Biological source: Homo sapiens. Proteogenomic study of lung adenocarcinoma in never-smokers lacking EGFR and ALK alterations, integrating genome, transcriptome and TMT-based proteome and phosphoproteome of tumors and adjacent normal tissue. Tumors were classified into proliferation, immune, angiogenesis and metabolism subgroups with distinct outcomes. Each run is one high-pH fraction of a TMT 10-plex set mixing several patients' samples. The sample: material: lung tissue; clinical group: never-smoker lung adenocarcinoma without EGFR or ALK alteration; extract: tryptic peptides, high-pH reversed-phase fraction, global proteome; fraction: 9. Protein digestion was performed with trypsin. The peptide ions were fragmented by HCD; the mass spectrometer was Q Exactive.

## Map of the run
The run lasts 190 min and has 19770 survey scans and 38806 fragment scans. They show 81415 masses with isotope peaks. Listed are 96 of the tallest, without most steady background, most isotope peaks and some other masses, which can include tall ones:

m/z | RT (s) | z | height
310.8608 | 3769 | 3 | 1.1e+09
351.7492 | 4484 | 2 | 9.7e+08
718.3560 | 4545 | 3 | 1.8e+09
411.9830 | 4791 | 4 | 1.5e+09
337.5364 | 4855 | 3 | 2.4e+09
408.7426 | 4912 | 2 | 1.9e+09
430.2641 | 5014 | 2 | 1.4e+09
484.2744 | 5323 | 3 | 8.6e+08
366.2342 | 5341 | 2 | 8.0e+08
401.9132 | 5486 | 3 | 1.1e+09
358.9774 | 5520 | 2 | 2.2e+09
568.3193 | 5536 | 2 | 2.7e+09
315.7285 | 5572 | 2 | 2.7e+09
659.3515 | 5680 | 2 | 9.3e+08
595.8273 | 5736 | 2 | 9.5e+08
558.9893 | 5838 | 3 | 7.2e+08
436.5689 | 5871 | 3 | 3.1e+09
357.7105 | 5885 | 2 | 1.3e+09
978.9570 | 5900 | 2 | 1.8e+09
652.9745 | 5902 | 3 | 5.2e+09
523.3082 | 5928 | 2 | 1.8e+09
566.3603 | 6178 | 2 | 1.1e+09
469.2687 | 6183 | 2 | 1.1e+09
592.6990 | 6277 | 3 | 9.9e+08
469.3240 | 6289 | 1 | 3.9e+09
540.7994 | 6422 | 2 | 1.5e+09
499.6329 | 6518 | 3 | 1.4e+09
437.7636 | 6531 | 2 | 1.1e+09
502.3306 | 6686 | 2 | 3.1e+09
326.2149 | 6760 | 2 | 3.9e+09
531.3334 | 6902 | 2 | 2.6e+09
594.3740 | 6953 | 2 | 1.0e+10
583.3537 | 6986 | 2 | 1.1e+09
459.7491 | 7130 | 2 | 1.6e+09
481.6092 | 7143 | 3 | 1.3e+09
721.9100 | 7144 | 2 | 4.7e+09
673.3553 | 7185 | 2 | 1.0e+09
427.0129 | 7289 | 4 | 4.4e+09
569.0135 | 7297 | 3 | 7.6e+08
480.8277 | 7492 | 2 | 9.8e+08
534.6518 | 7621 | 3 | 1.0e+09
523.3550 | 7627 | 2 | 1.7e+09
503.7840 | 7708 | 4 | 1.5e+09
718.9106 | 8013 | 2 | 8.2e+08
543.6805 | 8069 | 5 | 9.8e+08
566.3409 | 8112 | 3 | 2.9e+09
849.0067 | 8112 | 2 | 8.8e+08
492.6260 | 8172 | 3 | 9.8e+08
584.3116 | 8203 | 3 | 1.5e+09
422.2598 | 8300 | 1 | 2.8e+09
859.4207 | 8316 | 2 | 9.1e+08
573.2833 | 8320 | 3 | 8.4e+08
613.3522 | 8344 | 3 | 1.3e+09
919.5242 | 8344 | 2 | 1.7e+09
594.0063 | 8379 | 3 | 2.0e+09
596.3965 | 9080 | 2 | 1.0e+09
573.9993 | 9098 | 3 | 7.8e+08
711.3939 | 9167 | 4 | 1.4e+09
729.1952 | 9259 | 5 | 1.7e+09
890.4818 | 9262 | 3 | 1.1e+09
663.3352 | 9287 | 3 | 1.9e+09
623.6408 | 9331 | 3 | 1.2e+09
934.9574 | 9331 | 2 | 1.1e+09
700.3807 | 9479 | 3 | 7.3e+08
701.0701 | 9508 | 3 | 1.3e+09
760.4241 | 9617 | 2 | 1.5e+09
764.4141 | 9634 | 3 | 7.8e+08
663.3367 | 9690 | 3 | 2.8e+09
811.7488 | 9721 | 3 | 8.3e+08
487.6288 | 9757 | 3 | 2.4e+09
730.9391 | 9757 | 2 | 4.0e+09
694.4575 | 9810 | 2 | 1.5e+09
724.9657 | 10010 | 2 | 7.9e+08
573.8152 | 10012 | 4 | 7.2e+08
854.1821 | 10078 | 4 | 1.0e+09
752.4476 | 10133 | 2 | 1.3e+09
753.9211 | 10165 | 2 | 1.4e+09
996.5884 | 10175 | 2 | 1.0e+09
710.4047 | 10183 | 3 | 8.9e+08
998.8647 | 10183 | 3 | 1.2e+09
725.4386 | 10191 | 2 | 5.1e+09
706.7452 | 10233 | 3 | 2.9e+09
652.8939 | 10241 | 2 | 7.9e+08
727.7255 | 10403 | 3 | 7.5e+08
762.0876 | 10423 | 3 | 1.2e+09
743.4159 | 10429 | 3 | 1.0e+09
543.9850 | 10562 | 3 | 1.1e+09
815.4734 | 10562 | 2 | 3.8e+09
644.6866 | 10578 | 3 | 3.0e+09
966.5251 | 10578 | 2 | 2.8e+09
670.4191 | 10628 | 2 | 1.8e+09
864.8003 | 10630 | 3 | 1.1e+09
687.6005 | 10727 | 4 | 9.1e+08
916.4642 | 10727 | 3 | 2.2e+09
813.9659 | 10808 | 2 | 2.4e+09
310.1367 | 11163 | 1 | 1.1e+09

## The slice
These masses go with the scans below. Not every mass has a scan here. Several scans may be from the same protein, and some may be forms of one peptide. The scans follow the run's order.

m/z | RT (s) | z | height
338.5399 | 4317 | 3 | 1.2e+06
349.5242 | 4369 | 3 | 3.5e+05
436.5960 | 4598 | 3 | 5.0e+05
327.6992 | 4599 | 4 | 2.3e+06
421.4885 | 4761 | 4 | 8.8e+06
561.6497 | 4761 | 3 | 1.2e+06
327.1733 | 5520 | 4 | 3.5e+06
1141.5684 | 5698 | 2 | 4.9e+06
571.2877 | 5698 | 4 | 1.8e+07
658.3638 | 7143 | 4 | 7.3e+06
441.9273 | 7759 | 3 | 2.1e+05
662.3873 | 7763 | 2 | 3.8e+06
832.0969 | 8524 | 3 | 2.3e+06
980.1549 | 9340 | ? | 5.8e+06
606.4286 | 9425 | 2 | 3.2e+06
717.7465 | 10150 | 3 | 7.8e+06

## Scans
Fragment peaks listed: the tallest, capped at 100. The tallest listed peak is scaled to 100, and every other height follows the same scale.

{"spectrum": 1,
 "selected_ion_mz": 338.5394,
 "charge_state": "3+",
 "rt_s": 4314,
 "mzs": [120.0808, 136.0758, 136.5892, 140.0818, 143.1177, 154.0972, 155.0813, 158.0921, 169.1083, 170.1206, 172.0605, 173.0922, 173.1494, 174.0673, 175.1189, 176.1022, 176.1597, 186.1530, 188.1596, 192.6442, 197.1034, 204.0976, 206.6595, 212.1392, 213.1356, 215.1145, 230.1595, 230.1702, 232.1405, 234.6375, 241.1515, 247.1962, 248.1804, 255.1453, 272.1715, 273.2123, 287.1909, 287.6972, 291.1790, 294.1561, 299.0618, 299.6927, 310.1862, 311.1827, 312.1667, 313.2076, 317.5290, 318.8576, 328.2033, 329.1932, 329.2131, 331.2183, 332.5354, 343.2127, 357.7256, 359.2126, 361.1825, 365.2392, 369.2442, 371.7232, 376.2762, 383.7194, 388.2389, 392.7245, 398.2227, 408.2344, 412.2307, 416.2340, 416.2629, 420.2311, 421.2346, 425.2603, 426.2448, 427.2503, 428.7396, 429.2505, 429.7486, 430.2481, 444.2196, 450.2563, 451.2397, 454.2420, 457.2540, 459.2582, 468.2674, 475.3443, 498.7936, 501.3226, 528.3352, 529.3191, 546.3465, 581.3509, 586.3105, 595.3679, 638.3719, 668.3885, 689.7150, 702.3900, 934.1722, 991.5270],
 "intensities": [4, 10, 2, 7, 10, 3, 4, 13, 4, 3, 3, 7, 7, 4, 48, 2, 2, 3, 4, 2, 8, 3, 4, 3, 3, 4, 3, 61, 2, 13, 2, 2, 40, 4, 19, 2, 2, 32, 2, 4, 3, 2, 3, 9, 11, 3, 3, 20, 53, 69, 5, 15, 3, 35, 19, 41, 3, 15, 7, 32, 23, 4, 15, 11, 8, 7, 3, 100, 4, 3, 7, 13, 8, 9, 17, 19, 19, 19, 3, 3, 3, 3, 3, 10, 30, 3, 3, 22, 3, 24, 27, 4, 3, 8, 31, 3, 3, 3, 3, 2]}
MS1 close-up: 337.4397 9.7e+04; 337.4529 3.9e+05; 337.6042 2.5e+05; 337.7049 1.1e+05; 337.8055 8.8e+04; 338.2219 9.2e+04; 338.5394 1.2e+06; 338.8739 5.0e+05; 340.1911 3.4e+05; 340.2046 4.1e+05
Peak assignments: y1+ at 175.1189, y2+ at 272.1715, y2++ at 136.5892, y3+ at 329.1932, y5++ at 299.6927, y6++ at 328.2033, b1+ at 359.2126, b2+ at 416.2340, b3+ at 529.3191, b4++ at 343.2127, b5++ at 371.7232, y1-NH3+ at 158.0921, y2-NH3+ at 255.1453, y3-H2O+ at 311.1827, y3-NH3+ at 312.1667, y4-NH3+ at 468.2674, y4-NH3++ at 234.6375, y5-NH3+ at 581.3509, y5-NH3++ at 291.1790, y6-NH3+ at 638.3719, b2-H2O+ at 398.2227, b4-NH3+ at 668.3885, a1+ at 331.2183, a2+ at 388.2389, a3+ at 501.3226, parent-H2O+++ at 332.5354, GP internal at 155.0813, cleaved tag at 230.1702
Rank 1: (tmt)-EGLRGPR [99%]
Protein: Collagen alpha-2(I) chain (COL1A2, P08123)

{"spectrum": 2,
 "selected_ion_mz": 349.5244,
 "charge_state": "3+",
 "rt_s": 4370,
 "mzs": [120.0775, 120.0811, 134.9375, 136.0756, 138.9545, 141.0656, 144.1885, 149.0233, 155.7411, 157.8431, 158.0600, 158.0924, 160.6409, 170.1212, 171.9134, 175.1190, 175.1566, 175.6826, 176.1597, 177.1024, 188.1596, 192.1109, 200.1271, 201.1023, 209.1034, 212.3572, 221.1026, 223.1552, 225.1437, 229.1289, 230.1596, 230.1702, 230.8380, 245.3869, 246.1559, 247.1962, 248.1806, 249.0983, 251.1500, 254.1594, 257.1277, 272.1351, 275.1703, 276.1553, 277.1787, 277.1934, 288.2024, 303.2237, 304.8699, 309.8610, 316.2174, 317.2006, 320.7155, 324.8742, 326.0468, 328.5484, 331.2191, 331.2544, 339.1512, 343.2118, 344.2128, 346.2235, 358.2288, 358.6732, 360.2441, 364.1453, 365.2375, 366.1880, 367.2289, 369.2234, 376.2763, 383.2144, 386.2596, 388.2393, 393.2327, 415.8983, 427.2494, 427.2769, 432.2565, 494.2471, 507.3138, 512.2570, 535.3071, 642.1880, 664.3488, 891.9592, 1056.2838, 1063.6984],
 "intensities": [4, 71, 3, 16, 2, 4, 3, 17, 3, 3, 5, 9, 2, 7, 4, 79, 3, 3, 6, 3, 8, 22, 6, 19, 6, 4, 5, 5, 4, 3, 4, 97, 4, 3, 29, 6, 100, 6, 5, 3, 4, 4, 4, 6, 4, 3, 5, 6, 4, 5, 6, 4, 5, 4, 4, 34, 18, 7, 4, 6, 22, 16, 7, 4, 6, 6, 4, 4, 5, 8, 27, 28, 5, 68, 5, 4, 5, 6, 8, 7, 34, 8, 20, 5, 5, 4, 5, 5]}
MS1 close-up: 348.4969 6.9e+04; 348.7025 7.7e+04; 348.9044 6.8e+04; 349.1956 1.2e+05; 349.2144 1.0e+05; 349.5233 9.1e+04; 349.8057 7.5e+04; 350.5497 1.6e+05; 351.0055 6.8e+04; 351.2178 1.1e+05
Peak assignments: y1+ at 175.1190, y2+ at 246.1559, y3+ at 383.2144, y3++ at 192.1109, y4+ at 512.2570, y6++ at 358.6732, b1+ at 331.2191, b2+ at 388.2393, b3+ at 535.3071, b4+ at 664.3488, y1-NH3+ at 158.0924, y2-NH3+ at 229.1289, y3-NH3+ at 366.1880, y4-H2O+ at 494.2471, a1+ at 303.2237, a2+ at 360.2441, a3+ at 507.3138, F immonium at 120.0811, cleaved tag at 230.1702
Rank 1: (tmt)-TGFEHAR [99%]
Protein: Ankyrin repeat and fibronectin type-III domain-containing protein 1 (ANKFN1, Q8N957)

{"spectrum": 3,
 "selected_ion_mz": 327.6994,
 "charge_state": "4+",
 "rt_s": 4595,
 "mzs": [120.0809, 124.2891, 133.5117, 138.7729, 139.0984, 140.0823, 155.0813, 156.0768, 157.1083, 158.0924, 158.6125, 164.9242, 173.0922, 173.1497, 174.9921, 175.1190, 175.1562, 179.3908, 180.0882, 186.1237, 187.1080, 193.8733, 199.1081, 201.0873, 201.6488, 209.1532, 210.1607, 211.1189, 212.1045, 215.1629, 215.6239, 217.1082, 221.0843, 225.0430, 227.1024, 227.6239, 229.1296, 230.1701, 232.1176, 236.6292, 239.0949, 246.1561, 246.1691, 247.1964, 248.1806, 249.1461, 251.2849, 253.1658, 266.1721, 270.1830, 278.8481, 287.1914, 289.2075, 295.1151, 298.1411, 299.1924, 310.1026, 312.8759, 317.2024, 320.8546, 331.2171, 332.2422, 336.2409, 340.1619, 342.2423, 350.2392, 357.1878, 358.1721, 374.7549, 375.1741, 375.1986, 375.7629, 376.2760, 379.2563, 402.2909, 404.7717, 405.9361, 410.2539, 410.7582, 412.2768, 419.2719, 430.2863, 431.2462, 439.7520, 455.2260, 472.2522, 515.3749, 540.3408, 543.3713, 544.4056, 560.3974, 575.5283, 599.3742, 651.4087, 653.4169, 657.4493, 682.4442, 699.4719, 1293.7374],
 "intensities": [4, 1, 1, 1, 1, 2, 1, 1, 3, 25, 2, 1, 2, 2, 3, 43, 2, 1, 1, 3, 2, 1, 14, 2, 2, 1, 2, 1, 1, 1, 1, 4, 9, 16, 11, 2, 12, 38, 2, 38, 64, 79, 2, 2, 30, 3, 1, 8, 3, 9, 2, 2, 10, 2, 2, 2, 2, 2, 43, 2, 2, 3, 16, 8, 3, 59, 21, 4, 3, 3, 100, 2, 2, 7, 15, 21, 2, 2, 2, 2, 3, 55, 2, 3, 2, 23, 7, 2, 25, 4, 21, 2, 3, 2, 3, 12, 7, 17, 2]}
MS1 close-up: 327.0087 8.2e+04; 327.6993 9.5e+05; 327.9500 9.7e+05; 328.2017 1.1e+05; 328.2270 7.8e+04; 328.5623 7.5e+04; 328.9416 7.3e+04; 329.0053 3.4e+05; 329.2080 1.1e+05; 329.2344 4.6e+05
Peak assignments: y1+ at 175.1190, y2+ at 246.1561, y3+ at 375.1986, y4+ at 472.2522, y4++ at 236.6292, y7++ at 439.7520, b1+ at 317.2024, b2+ at 430.2863, b3+ at 543.3713, b4+ at 699.4719, b4++ at 350.2392, y1-H2O+ at 157.1083, y1-NH3+ at 158.0924, y2-NH3+ at 229.1296, y3-H2O+ at 357.1878, y3-NH3+ at 358.1721, y4-NH3+ at 455.2260, y4-H2O++ at 227.6239, b2-H2O+ at 412.2768, b4-NH3+ at 682.4442, b5-NH3++ at 410.2539, a1+ at 289.2075, a2+ at 402.2909, a3+ at 515.3749, EA-CO internal at 173.0922, PE-CO internal at 199.1081, EA internal at 201.0873, PE internal at 227.1024, PEA internal at 298.1411, cleaved tag at 230.1701, b5-NH3++ iso1 at 410.7582
Rank 1: (tmt)-SLLRHPEAR [99%]
Protein: 2-oxoglutarate dehydrogenase complex component E1 (OGDH, Q02218)

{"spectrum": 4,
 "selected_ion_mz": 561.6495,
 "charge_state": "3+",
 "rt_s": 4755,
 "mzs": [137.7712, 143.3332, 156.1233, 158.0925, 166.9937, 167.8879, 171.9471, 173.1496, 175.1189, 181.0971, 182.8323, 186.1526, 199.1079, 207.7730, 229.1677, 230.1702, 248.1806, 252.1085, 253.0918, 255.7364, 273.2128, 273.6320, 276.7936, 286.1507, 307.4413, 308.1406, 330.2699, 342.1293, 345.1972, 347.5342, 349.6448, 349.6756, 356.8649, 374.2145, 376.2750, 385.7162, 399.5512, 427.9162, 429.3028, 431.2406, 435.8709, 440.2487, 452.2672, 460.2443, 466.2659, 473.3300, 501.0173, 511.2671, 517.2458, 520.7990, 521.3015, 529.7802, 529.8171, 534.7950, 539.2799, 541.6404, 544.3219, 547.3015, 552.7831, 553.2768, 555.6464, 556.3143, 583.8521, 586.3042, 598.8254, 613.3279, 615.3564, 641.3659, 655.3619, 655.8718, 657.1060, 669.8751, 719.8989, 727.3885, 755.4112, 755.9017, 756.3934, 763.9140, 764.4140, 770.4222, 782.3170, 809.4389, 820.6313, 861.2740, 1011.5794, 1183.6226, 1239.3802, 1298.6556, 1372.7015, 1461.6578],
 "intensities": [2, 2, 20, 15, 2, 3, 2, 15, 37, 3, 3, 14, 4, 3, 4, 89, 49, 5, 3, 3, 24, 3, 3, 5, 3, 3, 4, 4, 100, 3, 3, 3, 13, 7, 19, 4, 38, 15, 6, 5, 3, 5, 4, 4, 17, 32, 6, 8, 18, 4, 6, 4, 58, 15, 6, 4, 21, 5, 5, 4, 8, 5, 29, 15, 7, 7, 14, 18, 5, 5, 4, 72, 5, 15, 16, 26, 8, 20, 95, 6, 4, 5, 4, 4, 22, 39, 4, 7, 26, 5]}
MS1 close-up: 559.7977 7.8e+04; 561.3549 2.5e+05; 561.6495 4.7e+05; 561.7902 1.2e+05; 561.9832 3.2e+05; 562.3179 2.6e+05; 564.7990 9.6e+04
Peak assignments: y1+ at 175.1189, y4+ at 374.2145, y6+ at 544.3219, y7+ at 615.3564, y9+ at 809.4389, y10++ at 583.8521, y11++ at 641.3659, y12++ at 669.8751, b1+ at 345.1972, b3+ at 517.2458, b5++ at 466.2659, b6++ at 534.7950, b8++ at 598.8254, b9++ at 655.3619, y1-NH3+ at 158.0925, y3-NH3+ at 286.1507, parent-H2O+++ at 555.6464, cleaved tag at 230.1702
Rank 1: (tmt)-N(deam)GDK(tmt)GHAGLAGAR [99%]
Protein: Collagen alpha-2(I) chain (COL1A2, P08123)

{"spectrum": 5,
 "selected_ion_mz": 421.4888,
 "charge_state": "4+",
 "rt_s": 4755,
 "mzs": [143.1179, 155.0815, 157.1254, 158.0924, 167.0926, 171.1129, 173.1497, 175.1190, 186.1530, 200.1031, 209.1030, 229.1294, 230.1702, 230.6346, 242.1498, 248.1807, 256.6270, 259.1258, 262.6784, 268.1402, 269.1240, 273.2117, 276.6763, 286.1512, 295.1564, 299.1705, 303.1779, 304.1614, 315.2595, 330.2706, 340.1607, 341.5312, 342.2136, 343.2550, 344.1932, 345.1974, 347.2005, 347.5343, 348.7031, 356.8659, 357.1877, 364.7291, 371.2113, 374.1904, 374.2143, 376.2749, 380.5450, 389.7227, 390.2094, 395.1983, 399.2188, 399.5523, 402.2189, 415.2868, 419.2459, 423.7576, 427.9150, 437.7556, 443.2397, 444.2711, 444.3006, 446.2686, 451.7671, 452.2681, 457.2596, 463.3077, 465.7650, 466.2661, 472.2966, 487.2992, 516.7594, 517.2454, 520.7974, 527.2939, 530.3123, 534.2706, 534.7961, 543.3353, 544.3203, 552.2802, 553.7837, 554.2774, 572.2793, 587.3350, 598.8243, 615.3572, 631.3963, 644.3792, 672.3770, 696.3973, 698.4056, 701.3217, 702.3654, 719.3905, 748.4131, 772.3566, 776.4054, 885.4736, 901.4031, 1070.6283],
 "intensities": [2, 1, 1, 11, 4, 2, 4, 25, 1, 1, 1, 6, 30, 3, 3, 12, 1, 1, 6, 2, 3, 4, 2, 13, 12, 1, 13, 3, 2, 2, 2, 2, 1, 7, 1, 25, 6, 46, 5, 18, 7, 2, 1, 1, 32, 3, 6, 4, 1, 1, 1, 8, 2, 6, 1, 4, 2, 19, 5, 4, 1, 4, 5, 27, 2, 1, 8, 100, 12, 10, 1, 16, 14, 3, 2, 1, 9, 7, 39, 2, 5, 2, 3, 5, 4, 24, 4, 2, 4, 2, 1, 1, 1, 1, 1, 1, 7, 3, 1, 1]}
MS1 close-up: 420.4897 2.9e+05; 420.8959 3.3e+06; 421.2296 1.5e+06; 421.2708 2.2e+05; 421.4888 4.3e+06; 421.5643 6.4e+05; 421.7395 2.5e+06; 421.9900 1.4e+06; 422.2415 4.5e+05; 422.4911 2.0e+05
Same neutral mass as scan 4, at another charge and at about the same time. The peaks in common include that scan's b3+, b5++, b6++, b8++, y1+, y4+, y6+ and y7+.
Peak assignments: y1+ at 175.1190, y3+ at 303.1779, y4+ at 374.2143, y5+ at 487.2992, y6+ at 544.3203, y7+ at 615.3572, y11+++ at 427.9150, b1+ at 345.1974, b2+ at 402.2189, b3+ at 517.2454, b4++ at 437.7556, b5++ at 466.2661, b6++ at 534.7961, b6+++ at 356.8659, b7+++ at 380.5450, b8++ at 598.8243, b8+++ at 399.5523, b11++ at 719.3905, y1-NH3+ at 158.0924, y2-NH3+ at 229.1294, y3-NH3+ at 286.1512, y4-NH3+ at 357.1877, y6-NH3+ at 527.2939, b5-H2O++ at 457.2596, GL-CO internal at 143.1179, GL internal at 171.1129, AGA internal at 200.1031, HA internal at 209.1030, AGL internal at 242.1498, GLAG internal at 299.1705, K(tmt)G internal at 415.2868, GDK(tmt) internal at 530.3123, GDK(tmt)G internal at 587.3350, cleaved tag at 230.1702
Rank 1: (tmt)-N(deam)GDK(tmt)GHAGLAGAR [99%]
Protein: Collagen alpha-2(I) chain (COL1A2, P08123)

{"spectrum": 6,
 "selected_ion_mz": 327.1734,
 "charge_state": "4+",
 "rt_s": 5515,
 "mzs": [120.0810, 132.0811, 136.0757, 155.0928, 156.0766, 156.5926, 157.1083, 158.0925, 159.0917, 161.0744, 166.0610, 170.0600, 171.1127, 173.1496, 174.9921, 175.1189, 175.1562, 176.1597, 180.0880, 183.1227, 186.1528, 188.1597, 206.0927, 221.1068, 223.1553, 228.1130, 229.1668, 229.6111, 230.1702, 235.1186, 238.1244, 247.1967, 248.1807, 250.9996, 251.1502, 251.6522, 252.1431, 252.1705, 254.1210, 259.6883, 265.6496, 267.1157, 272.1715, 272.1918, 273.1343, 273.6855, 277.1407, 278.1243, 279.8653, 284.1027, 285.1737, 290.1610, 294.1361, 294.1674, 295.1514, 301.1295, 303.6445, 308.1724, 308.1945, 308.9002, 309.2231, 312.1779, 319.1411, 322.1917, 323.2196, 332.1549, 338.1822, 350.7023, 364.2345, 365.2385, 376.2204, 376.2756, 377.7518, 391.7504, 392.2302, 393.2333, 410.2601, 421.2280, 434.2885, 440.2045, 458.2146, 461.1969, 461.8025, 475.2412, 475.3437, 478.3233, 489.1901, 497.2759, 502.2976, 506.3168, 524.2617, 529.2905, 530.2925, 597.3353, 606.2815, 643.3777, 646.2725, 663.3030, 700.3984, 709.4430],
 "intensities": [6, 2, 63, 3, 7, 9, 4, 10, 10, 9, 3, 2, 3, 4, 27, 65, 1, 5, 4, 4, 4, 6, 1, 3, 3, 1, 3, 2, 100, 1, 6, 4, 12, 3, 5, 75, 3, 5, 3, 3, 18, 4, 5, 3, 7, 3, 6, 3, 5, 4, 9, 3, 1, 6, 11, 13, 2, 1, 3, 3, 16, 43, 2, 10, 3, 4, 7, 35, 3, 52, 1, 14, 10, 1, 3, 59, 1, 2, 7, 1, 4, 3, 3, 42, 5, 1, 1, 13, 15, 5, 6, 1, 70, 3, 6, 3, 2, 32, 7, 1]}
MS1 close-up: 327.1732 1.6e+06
Peak assignments: y1+ at 175.1189, y2+ at 312.1779, y2++ at 156.5926, y3+ at 475.2412, y3++ at 238.1244, y4+ at 606.2815, y4++ at 303.6445, y5+ at 663.3030, y5++ at 332.1549, b1+ at 393.2333, b2+ at 530.2925, b2++ at 265.6496, b3+ at 643.3777, b3++ at 322.1917, b4+ at 700.3984, b4++ at 350.7023, y1-H2O+ at 157.1083, y1-NH3+ at 158.0925, y2-H2O+ at 294.1674, y2-NH3+ at 295.1514, y3-NH3+ at 458.2146, y3-NH3++ at 229.6111, y5-NH3+ at 646.2725, a1+ at 365.2385, a2+ at 502.2976, LG internal at 171.1127, HL-CO internal at 223.1553, HL internal at 251.1502, YH-CO internal at 273.1343, YH internal at 301.1295, HLG internal at 308.1724, GMYH internal at 489.1901, Y immonium at 136.0757, cleaved tag at 230.1702
Rank 1: (tmt)-YHLGMYHR [99%]
Protein: 2-oxoglutarate dehydrogenase complex component E1 (OGDH, Q02218)

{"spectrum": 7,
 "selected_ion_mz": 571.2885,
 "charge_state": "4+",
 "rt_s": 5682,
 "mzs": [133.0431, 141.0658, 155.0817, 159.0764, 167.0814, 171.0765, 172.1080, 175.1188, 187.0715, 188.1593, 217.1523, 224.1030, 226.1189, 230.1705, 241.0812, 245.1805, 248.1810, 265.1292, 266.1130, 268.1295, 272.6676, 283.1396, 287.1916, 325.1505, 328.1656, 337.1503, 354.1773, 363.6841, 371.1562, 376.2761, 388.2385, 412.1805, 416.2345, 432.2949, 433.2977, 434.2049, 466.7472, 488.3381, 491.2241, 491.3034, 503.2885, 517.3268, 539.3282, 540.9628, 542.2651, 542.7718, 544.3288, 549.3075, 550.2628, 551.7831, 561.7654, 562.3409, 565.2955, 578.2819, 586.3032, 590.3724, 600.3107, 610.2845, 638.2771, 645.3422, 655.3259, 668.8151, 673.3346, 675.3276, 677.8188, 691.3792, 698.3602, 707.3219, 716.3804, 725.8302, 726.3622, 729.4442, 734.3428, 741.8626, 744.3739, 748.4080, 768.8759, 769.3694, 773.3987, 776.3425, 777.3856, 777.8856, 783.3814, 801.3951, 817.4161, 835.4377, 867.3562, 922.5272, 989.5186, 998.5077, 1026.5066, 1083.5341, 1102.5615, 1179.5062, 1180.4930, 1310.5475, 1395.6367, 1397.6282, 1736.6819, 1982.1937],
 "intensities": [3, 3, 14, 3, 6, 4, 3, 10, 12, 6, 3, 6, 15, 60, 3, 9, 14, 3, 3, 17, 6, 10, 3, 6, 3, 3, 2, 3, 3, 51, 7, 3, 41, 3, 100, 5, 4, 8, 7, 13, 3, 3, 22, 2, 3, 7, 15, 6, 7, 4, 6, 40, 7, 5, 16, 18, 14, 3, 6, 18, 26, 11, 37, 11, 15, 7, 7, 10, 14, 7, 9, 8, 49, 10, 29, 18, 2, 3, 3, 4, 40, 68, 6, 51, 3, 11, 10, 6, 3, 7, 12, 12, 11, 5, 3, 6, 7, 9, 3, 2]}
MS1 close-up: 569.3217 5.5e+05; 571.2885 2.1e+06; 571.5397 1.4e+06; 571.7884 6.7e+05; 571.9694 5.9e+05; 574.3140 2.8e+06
Peak assignments: y1+ at 376.2761, y2+ at 433.2977, y2++ at 217.1523, y3+ at 562.3409, y4+ at 691.3792, y5+ at 748.4080, y6+ at 835.4377, y7++ at 466.7472, y8+ at 989.5186, y9+ at 1102.5615, y9++ at 551.7831, y10++ at 600.3107, b1+ at 287.1916, b2+ at 416.2345, b4+ at 586.3032, b5+ at 673.3346, b6+ at 744.3739, b7+ at 801.3951, b9+ at 1026.5066, b10+ at 1083.5341, y3-H2O+ at 544.3288, y3-H2O++ at 272.6676, b5-H2O+ at 655.3259, b6-H2O+ at 726.3622, b7-H2O+ at 783.3814, a2+ at 388.2385, a5+ at 645.3422, a6+ at 716.3804, a7+ at 773.3987, a9+ at 998.5077, SA-H2O internal at 141.0658, GP internal at 155.0817, SA internal at 159.0764, P(ox)G internal at 171.0765, GE internal at 187.0715, PQ internal at 226.1189, GPP(ox) internal at 268.1295, GPQ internal at 283.1396, GPP(ox)G internal at 325.1505, AGPQ internal at 354.1773, PSGE internal at 371.1562, P(ox)GPSG internal at 412.1805, PQGPP(ox)G internal at 550.2628, cleaved tag at 230.1705
Rank 1: (tmt)-GEP(ox)GSAGPQGPP(ox)GPSGEEGK(tmt) [75%]
Protein: Collagen alpha-2(I) chain (COL1A2, P08123), if the peptide is right

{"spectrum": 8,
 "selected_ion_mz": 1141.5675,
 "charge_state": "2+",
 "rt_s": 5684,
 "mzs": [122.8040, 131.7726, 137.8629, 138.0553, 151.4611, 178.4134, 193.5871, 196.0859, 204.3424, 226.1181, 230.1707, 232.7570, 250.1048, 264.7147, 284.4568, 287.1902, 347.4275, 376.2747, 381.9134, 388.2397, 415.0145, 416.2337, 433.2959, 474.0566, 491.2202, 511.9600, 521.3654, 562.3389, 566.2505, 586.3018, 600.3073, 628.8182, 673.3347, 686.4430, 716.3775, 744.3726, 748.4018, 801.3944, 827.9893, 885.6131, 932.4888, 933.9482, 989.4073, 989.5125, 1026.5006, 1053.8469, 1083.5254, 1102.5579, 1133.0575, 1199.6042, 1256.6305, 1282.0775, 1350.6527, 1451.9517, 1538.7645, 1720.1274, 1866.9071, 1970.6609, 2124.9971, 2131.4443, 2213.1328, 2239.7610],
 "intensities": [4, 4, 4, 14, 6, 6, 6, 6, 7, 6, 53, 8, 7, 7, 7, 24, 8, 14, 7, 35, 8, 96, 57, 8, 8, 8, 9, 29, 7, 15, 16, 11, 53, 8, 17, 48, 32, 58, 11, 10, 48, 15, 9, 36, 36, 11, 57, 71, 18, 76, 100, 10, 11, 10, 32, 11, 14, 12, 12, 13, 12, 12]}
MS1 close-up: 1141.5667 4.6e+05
Peak assignments: y1+ at 376.2747, y2+ at 433.2959, y3+ at 562.3389, y5+ at 748.4018, y7+ at 932.4888, y8+ at 989.5125, y9+ at 1102.5579, y10+ at 1199.6042, y10++ at 600.3073, y11+ at 1256.6305, y11++ at 628.8182, y14+ at 1538.7645, y18+ at 1866.9071, y18++ at 933.9482, b1+ at 287.1902, b2+ at 416.2337, b4+ at 586.3018, b5+ at 673.3347, b6+ at 744.3726, b7+ at 801.3944, b9+ at 1026.5006, b10+ at 1083.5254, b13+ at 1350.6527, a2+ at 388.2397, a6+ at 716.3775, parent-NH3++ at 1133.0575, PQ internal at 226.1181, cleaved tag at 230.1707
Rank 1: (tmt)-GEP(ox)GSAGPQGPP(ox)GPSGEEGK(tmt) [75%]
Protein: Collagen alpha-2(I) chain (COL1A2, P08123), if the peptide is right

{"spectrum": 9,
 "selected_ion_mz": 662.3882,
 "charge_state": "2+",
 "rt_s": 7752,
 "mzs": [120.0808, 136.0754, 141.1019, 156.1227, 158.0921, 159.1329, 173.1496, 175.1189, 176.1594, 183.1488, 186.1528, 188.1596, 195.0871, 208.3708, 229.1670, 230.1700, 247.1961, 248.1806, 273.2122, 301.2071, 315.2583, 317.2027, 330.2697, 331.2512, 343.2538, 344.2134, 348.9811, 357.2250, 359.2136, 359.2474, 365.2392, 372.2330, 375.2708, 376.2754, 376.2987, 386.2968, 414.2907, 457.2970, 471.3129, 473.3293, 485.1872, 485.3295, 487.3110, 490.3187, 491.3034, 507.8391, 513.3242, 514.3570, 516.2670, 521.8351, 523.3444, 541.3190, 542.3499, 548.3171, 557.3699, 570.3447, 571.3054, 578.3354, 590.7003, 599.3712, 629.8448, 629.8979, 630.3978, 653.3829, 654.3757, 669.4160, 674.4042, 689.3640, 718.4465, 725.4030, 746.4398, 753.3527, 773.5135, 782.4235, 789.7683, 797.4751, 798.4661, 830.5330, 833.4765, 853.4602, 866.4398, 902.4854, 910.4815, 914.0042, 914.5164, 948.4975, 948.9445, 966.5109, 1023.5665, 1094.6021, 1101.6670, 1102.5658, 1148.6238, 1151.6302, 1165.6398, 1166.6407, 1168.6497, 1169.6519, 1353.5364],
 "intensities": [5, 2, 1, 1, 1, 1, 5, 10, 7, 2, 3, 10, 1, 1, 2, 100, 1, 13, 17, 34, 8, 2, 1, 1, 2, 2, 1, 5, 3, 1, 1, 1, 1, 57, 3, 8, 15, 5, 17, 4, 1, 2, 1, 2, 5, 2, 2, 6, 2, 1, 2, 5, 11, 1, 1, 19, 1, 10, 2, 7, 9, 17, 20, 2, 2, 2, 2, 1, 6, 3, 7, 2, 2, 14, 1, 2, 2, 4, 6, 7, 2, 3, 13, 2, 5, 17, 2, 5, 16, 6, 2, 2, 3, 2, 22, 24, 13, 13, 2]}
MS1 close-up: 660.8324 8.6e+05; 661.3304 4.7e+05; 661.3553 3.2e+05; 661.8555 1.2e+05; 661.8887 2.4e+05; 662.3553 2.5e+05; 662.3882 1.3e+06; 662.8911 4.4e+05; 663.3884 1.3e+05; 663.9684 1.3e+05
Peak assignments: y1+ at 376.2754, y2+ at 491.3034, y3+ at 578.3354, y4+ at 725.4030, y5+ at 782.4235, y6+ at 853.4602, y7+ at 910.4815, y8+ at 1023.5665, b1+ at 301.2071, b2+ at 414.2907, b3+ at 471.3129, b4+ at 542.3499, b5+ at 599.3712, b6+ at 746.4398, b7+ at 833.4765, b8+ at 948.4975, y1-NH3+ at 359.2474, a1+ at 273.2122, a2+ at 386.2968, a4+ at 514.3570, a6+ at 718.4465, parent-H2O++ at 653.3829, F immonium at 120.0808, cleaved tag at 230.1700
Rank 1: (tmt)-ALGAGFSDK(tmt) [99%]
Protein: Trifunctional enzyme subunit beta, mitochondrial (HADHB, P55084)

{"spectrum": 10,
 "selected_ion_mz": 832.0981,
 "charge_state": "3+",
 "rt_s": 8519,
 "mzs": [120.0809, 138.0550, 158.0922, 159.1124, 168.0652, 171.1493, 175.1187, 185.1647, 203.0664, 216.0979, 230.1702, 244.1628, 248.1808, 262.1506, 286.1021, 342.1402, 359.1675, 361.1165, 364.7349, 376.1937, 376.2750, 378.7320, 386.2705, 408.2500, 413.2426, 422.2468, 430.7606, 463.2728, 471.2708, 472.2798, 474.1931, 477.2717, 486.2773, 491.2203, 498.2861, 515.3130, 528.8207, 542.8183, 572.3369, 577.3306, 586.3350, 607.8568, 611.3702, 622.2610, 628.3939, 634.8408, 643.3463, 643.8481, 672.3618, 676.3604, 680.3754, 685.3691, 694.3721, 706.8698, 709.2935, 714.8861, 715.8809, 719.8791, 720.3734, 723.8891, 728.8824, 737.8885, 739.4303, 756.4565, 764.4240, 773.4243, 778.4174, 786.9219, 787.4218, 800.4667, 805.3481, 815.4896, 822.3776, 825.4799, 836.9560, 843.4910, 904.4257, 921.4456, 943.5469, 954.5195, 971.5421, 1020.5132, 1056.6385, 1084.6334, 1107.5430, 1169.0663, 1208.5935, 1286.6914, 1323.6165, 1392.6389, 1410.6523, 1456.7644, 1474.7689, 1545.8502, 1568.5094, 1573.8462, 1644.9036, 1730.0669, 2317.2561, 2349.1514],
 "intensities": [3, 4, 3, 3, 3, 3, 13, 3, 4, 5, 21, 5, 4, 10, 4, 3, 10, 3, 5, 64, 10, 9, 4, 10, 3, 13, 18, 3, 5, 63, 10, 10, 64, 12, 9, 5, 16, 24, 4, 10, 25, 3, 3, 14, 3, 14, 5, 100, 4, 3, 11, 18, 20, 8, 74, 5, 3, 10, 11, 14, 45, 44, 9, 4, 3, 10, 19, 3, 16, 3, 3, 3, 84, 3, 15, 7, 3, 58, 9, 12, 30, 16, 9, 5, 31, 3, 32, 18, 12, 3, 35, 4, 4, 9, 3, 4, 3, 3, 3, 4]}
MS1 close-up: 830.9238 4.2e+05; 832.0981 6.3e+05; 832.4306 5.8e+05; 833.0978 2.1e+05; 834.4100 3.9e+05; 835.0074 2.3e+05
Peak assignments: y1+ at 175.1187, y2+ at 262.1506, y3+ at 376.1937, y4+ at 491.2203, y5+ at 622.2610, y6+ at 709.2935, y7+ at 822.3776, y8+ at 921.4456, y9+ at 1020.5132, y10+ at 1107.5430, y11+ at 1208.5935, y12+ at 1323.6165, y13+ at 1410.6523, b1+ at 386.2705, b2+ at 515.3130, b3+ at 628.3939, b4+ at 756.4565, b4++ at 378.7320, b5+ at 843.4910, b5++ at 422.2468, b6+ at 971.5421, b6++ at 486.2773, b7+ at 1084.6334, b7++ at 542.8183, b8++ at 586.3350, b9+ at 1286.6914, b9++ at 643.8481, b10++ at 694.3721, b11+ at 1474.7689, b11++ at 737.8885, b12+ at 1573.8462, b12++ at 787.4218, b13++ at 836.9560, y1-NH3+ at 158.0922, y3-NH3+ at 359.1675, y4-NH3+ at 474.1931, y7-NH3+ at 805.3481, y8-NH3+ at 904.4257, y13-H2O+ at 1392.6389, b2-NH3+ at 498.2861, b3-NH3+ at 611.3702, b4-NH3+ at 739.4303, b5-H2O+ at 825.4799, b5-H2O++ at 413.2426, b6-NH3+ at 954.5195, b6-H2O++ at 477.2717, b8-H2O++ at 577.3306, b9-H2O++ at 634.8408, b10-H2O++ at 685.3691, b11-H2O+ at 1456.7644, b11-H2O++ at 728.8824, b12-H2O++ at 778.4174, a5+ at 815.4896, a6+ at 943.5469, a7+ at 1056.6385, a12+ at 1545.8502, SD internal at 203.0664, QS internal at 216.0979, MDN internal at 361.1165, cleaved tag at 230.1702
Rank 1: (tmt)-RELQSQISDTSVVLSMDNSR [99%]
Protein: Keratin, type II cytoskeletal 8 (KRT8, P05787) (or a close relative)

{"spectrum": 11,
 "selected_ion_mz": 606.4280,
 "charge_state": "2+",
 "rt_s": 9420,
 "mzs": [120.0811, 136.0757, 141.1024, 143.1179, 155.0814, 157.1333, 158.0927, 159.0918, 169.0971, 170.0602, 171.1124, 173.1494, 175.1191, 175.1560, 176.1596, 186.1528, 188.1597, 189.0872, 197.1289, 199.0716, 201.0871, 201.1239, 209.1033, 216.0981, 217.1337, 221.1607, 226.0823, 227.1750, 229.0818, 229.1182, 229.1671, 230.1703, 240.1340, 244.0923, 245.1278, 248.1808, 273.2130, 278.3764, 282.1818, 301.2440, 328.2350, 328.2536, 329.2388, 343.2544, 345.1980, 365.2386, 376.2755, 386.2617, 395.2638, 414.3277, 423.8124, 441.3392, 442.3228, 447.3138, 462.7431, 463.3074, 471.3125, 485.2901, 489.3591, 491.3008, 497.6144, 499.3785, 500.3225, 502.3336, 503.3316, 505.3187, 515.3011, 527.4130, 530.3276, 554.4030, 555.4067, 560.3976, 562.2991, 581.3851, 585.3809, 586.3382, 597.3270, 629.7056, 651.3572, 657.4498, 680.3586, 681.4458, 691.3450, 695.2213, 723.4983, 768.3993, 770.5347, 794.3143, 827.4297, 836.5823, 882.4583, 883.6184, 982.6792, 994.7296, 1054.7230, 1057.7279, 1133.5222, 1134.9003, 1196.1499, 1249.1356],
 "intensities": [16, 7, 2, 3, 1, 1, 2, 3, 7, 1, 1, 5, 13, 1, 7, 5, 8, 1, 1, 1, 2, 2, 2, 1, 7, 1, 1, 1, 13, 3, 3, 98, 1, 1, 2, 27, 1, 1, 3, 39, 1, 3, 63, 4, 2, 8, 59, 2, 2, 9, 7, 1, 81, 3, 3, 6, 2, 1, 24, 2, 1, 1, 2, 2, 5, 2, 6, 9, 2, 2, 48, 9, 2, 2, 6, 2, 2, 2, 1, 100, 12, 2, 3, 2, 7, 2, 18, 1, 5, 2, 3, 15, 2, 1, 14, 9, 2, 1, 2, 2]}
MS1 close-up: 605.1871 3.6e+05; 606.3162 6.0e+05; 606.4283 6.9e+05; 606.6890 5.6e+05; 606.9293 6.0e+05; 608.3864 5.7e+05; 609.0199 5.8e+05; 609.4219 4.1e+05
Peak assignments: y1+ at 376.2755, y2+ at 489.3591, y3+ at 560.3976, y4+ at 657.4498, y5+ at 770.5347, y6+ at 883.6184, b1+ at 329.2388, b2+ at 442.3228, b3+ at 555.4067, b5+ at 723.4983, b6+ at 836.5823, a1+ at 301.2440, a2+ at 414.3277, a3+ at 527.4130, PA-CO internal at 141.1024, PA internal at 169.0971, LL internal at 227.1750, LPA internal at 282.1818, LLPA internal at 395.2638, cleaved tag at 230.1703
Rank 1: (tmt)-VLLPAIK(tmt) [50%]; else (tmt)-VLIPALK(tmt) [50%]
Protein: 2-oxoglutarate dehydrogenase complex component E1 (OGDH, Q02218) (or a close relative)

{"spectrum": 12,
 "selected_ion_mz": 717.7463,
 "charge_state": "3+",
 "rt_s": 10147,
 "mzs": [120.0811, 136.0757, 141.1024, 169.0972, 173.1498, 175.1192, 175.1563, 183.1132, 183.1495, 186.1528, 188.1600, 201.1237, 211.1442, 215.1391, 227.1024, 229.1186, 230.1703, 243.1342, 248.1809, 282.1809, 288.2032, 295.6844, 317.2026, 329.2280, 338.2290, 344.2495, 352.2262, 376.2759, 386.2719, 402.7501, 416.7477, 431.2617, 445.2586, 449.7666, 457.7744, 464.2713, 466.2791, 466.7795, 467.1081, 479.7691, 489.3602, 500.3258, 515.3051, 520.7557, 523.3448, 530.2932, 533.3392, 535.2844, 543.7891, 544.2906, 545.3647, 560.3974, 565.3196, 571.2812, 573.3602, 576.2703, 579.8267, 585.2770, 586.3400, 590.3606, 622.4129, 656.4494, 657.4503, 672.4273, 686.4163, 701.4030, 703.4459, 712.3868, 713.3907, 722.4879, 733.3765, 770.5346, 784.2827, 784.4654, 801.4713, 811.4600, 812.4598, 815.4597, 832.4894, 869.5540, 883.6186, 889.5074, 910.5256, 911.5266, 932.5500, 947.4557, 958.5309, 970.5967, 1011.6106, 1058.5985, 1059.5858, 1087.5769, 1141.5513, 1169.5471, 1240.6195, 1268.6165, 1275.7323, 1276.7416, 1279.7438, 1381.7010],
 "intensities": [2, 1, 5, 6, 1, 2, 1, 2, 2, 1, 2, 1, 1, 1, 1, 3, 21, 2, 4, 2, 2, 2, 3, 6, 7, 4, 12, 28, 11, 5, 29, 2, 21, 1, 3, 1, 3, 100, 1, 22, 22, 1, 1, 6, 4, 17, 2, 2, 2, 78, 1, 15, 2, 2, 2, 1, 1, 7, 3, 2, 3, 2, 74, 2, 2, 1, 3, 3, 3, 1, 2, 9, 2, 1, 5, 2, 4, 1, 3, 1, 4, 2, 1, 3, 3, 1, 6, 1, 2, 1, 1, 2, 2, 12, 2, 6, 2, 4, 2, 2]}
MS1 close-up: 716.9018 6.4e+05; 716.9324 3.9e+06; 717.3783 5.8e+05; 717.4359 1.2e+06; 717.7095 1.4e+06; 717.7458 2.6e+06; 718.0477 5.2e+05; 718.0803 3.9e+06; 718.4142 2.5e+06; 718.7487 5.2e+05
Peak assignments: y1+ at 376.2759, y2+ at 489.3602, y3+ at 560.3974, y4+ at 657.4503, y4++ at 329.2280, y5+ at 770.5346, y6+ at 883.6186, b1+ at 386.2719, b2+ at 533.3392, b3+ at 590.3606, b3++ at 295.6844, b4+ at 703.4459, b4++ at 352.2262, b5+ at 832.4894, b5++ at 416.7477, b6+ at 889.5074, b6++ at 445.2586, b7++ at 520.7557, b8+ at 1169.5471, b8++ at 585.2770, b9+ at 1268.6165, b10+ at 1381.7010, b4-NH3+ at 686.4163, b5-NH3+ at 815.4597, b8-H2O++ at 576.2703, a8+ at 1141.5513, a9+ at 1240.6195, PA-CO internal at 141.1024, PA internal at 169.0972, IP-CO internal at 183.1495, EV-CO internal at 201.1237, IP internal at 211.1442, LE-CO internal at 215.1391, EV internal at 229.1186, LE internal at 243.1342, IPA internal at 282.1809, EGC(triox)E internal at 467.1081, F immonium at 120.0811, cleaved tag at 230.1703
Rank 1: (tmt)-RFGLEGC(triox)EVLIPALK(tmt) [90%]
Protein: 2-oxoglutarate dehydrogenase complex component E1 (OGDH, Q02218)

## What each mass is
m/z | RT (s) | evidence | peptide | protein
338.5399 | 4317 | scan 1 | (tmt)-EGLRGPR | COL1A2
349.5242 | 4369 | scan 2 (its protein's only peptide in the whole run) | (tmt)-TGFEHAR | ANKFN1 (rests on one peptide)
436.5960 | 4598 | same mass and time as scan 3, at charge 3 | (tmt)-SLLRHPEAR | OGDH
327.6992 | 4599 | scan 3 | (tmt)-SLLRHPEAR | OGDH
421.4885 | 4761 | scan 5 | (tmt)-N(deam)GDK(tmt)GHAGLAGAR | COL1A2
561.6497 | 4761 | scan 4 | (tmt)-N(deam)GDK(tmt)GHAGLAGAR | COL1A2
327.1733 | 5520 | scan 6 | (tmt)-YHLGMYHR | OGDH
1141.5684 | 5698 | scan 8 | (tmt)-GEP(ox)GSAGPQGPP(ox)GPSGEEGK(tmt) (uncertain) | COL1A2, if the peptide is right
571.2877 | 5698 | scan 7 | (tmt)-GEP(ox)GSAGPQGPP(ox)GPSGEEGK(tmt) (uncertain) | COL1A2, if the peptide is right
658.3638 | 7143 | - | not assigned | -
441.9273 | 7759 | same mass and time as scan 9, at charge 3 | (tmt)-ALGAGFSDK(tmt) | HADHB
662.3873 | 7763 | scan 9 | (tmt)-ALGAGFSDK(tmt) | HADHB
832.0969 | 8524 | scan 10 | (tmt)-RELQSQISDTSVVLSMDNSR | KRT8 (or a close relative)
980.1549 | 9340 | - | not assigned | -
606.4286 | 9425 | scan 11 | (tmt)-VLLPAIK(tmt) (I or L uncertain) | OGDH (or a close relative)
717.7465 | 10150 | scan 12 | (tmt)-RFGLEGC(triox)EVLIPALK(tmt) | OGDH

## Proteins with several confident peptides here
- Scans 1, 4 and 5: 2 peptides of Collagen alpha-2(I) chain (COL1A2, P08123). These scans cover residues 507-519 and 816-822 of its 1366 residues. Scans 7 and 8 may belong here too.
- Scans 3, 6, 11 and 12: 4 peptides of 2-oxoglutarate dehydrogenase complex component E1 (OGDH, Q02218). These scans cover residues 277-291, 349-356 and 861-869 of its 1023 residues. 1 of the peptides could also come from a close relative.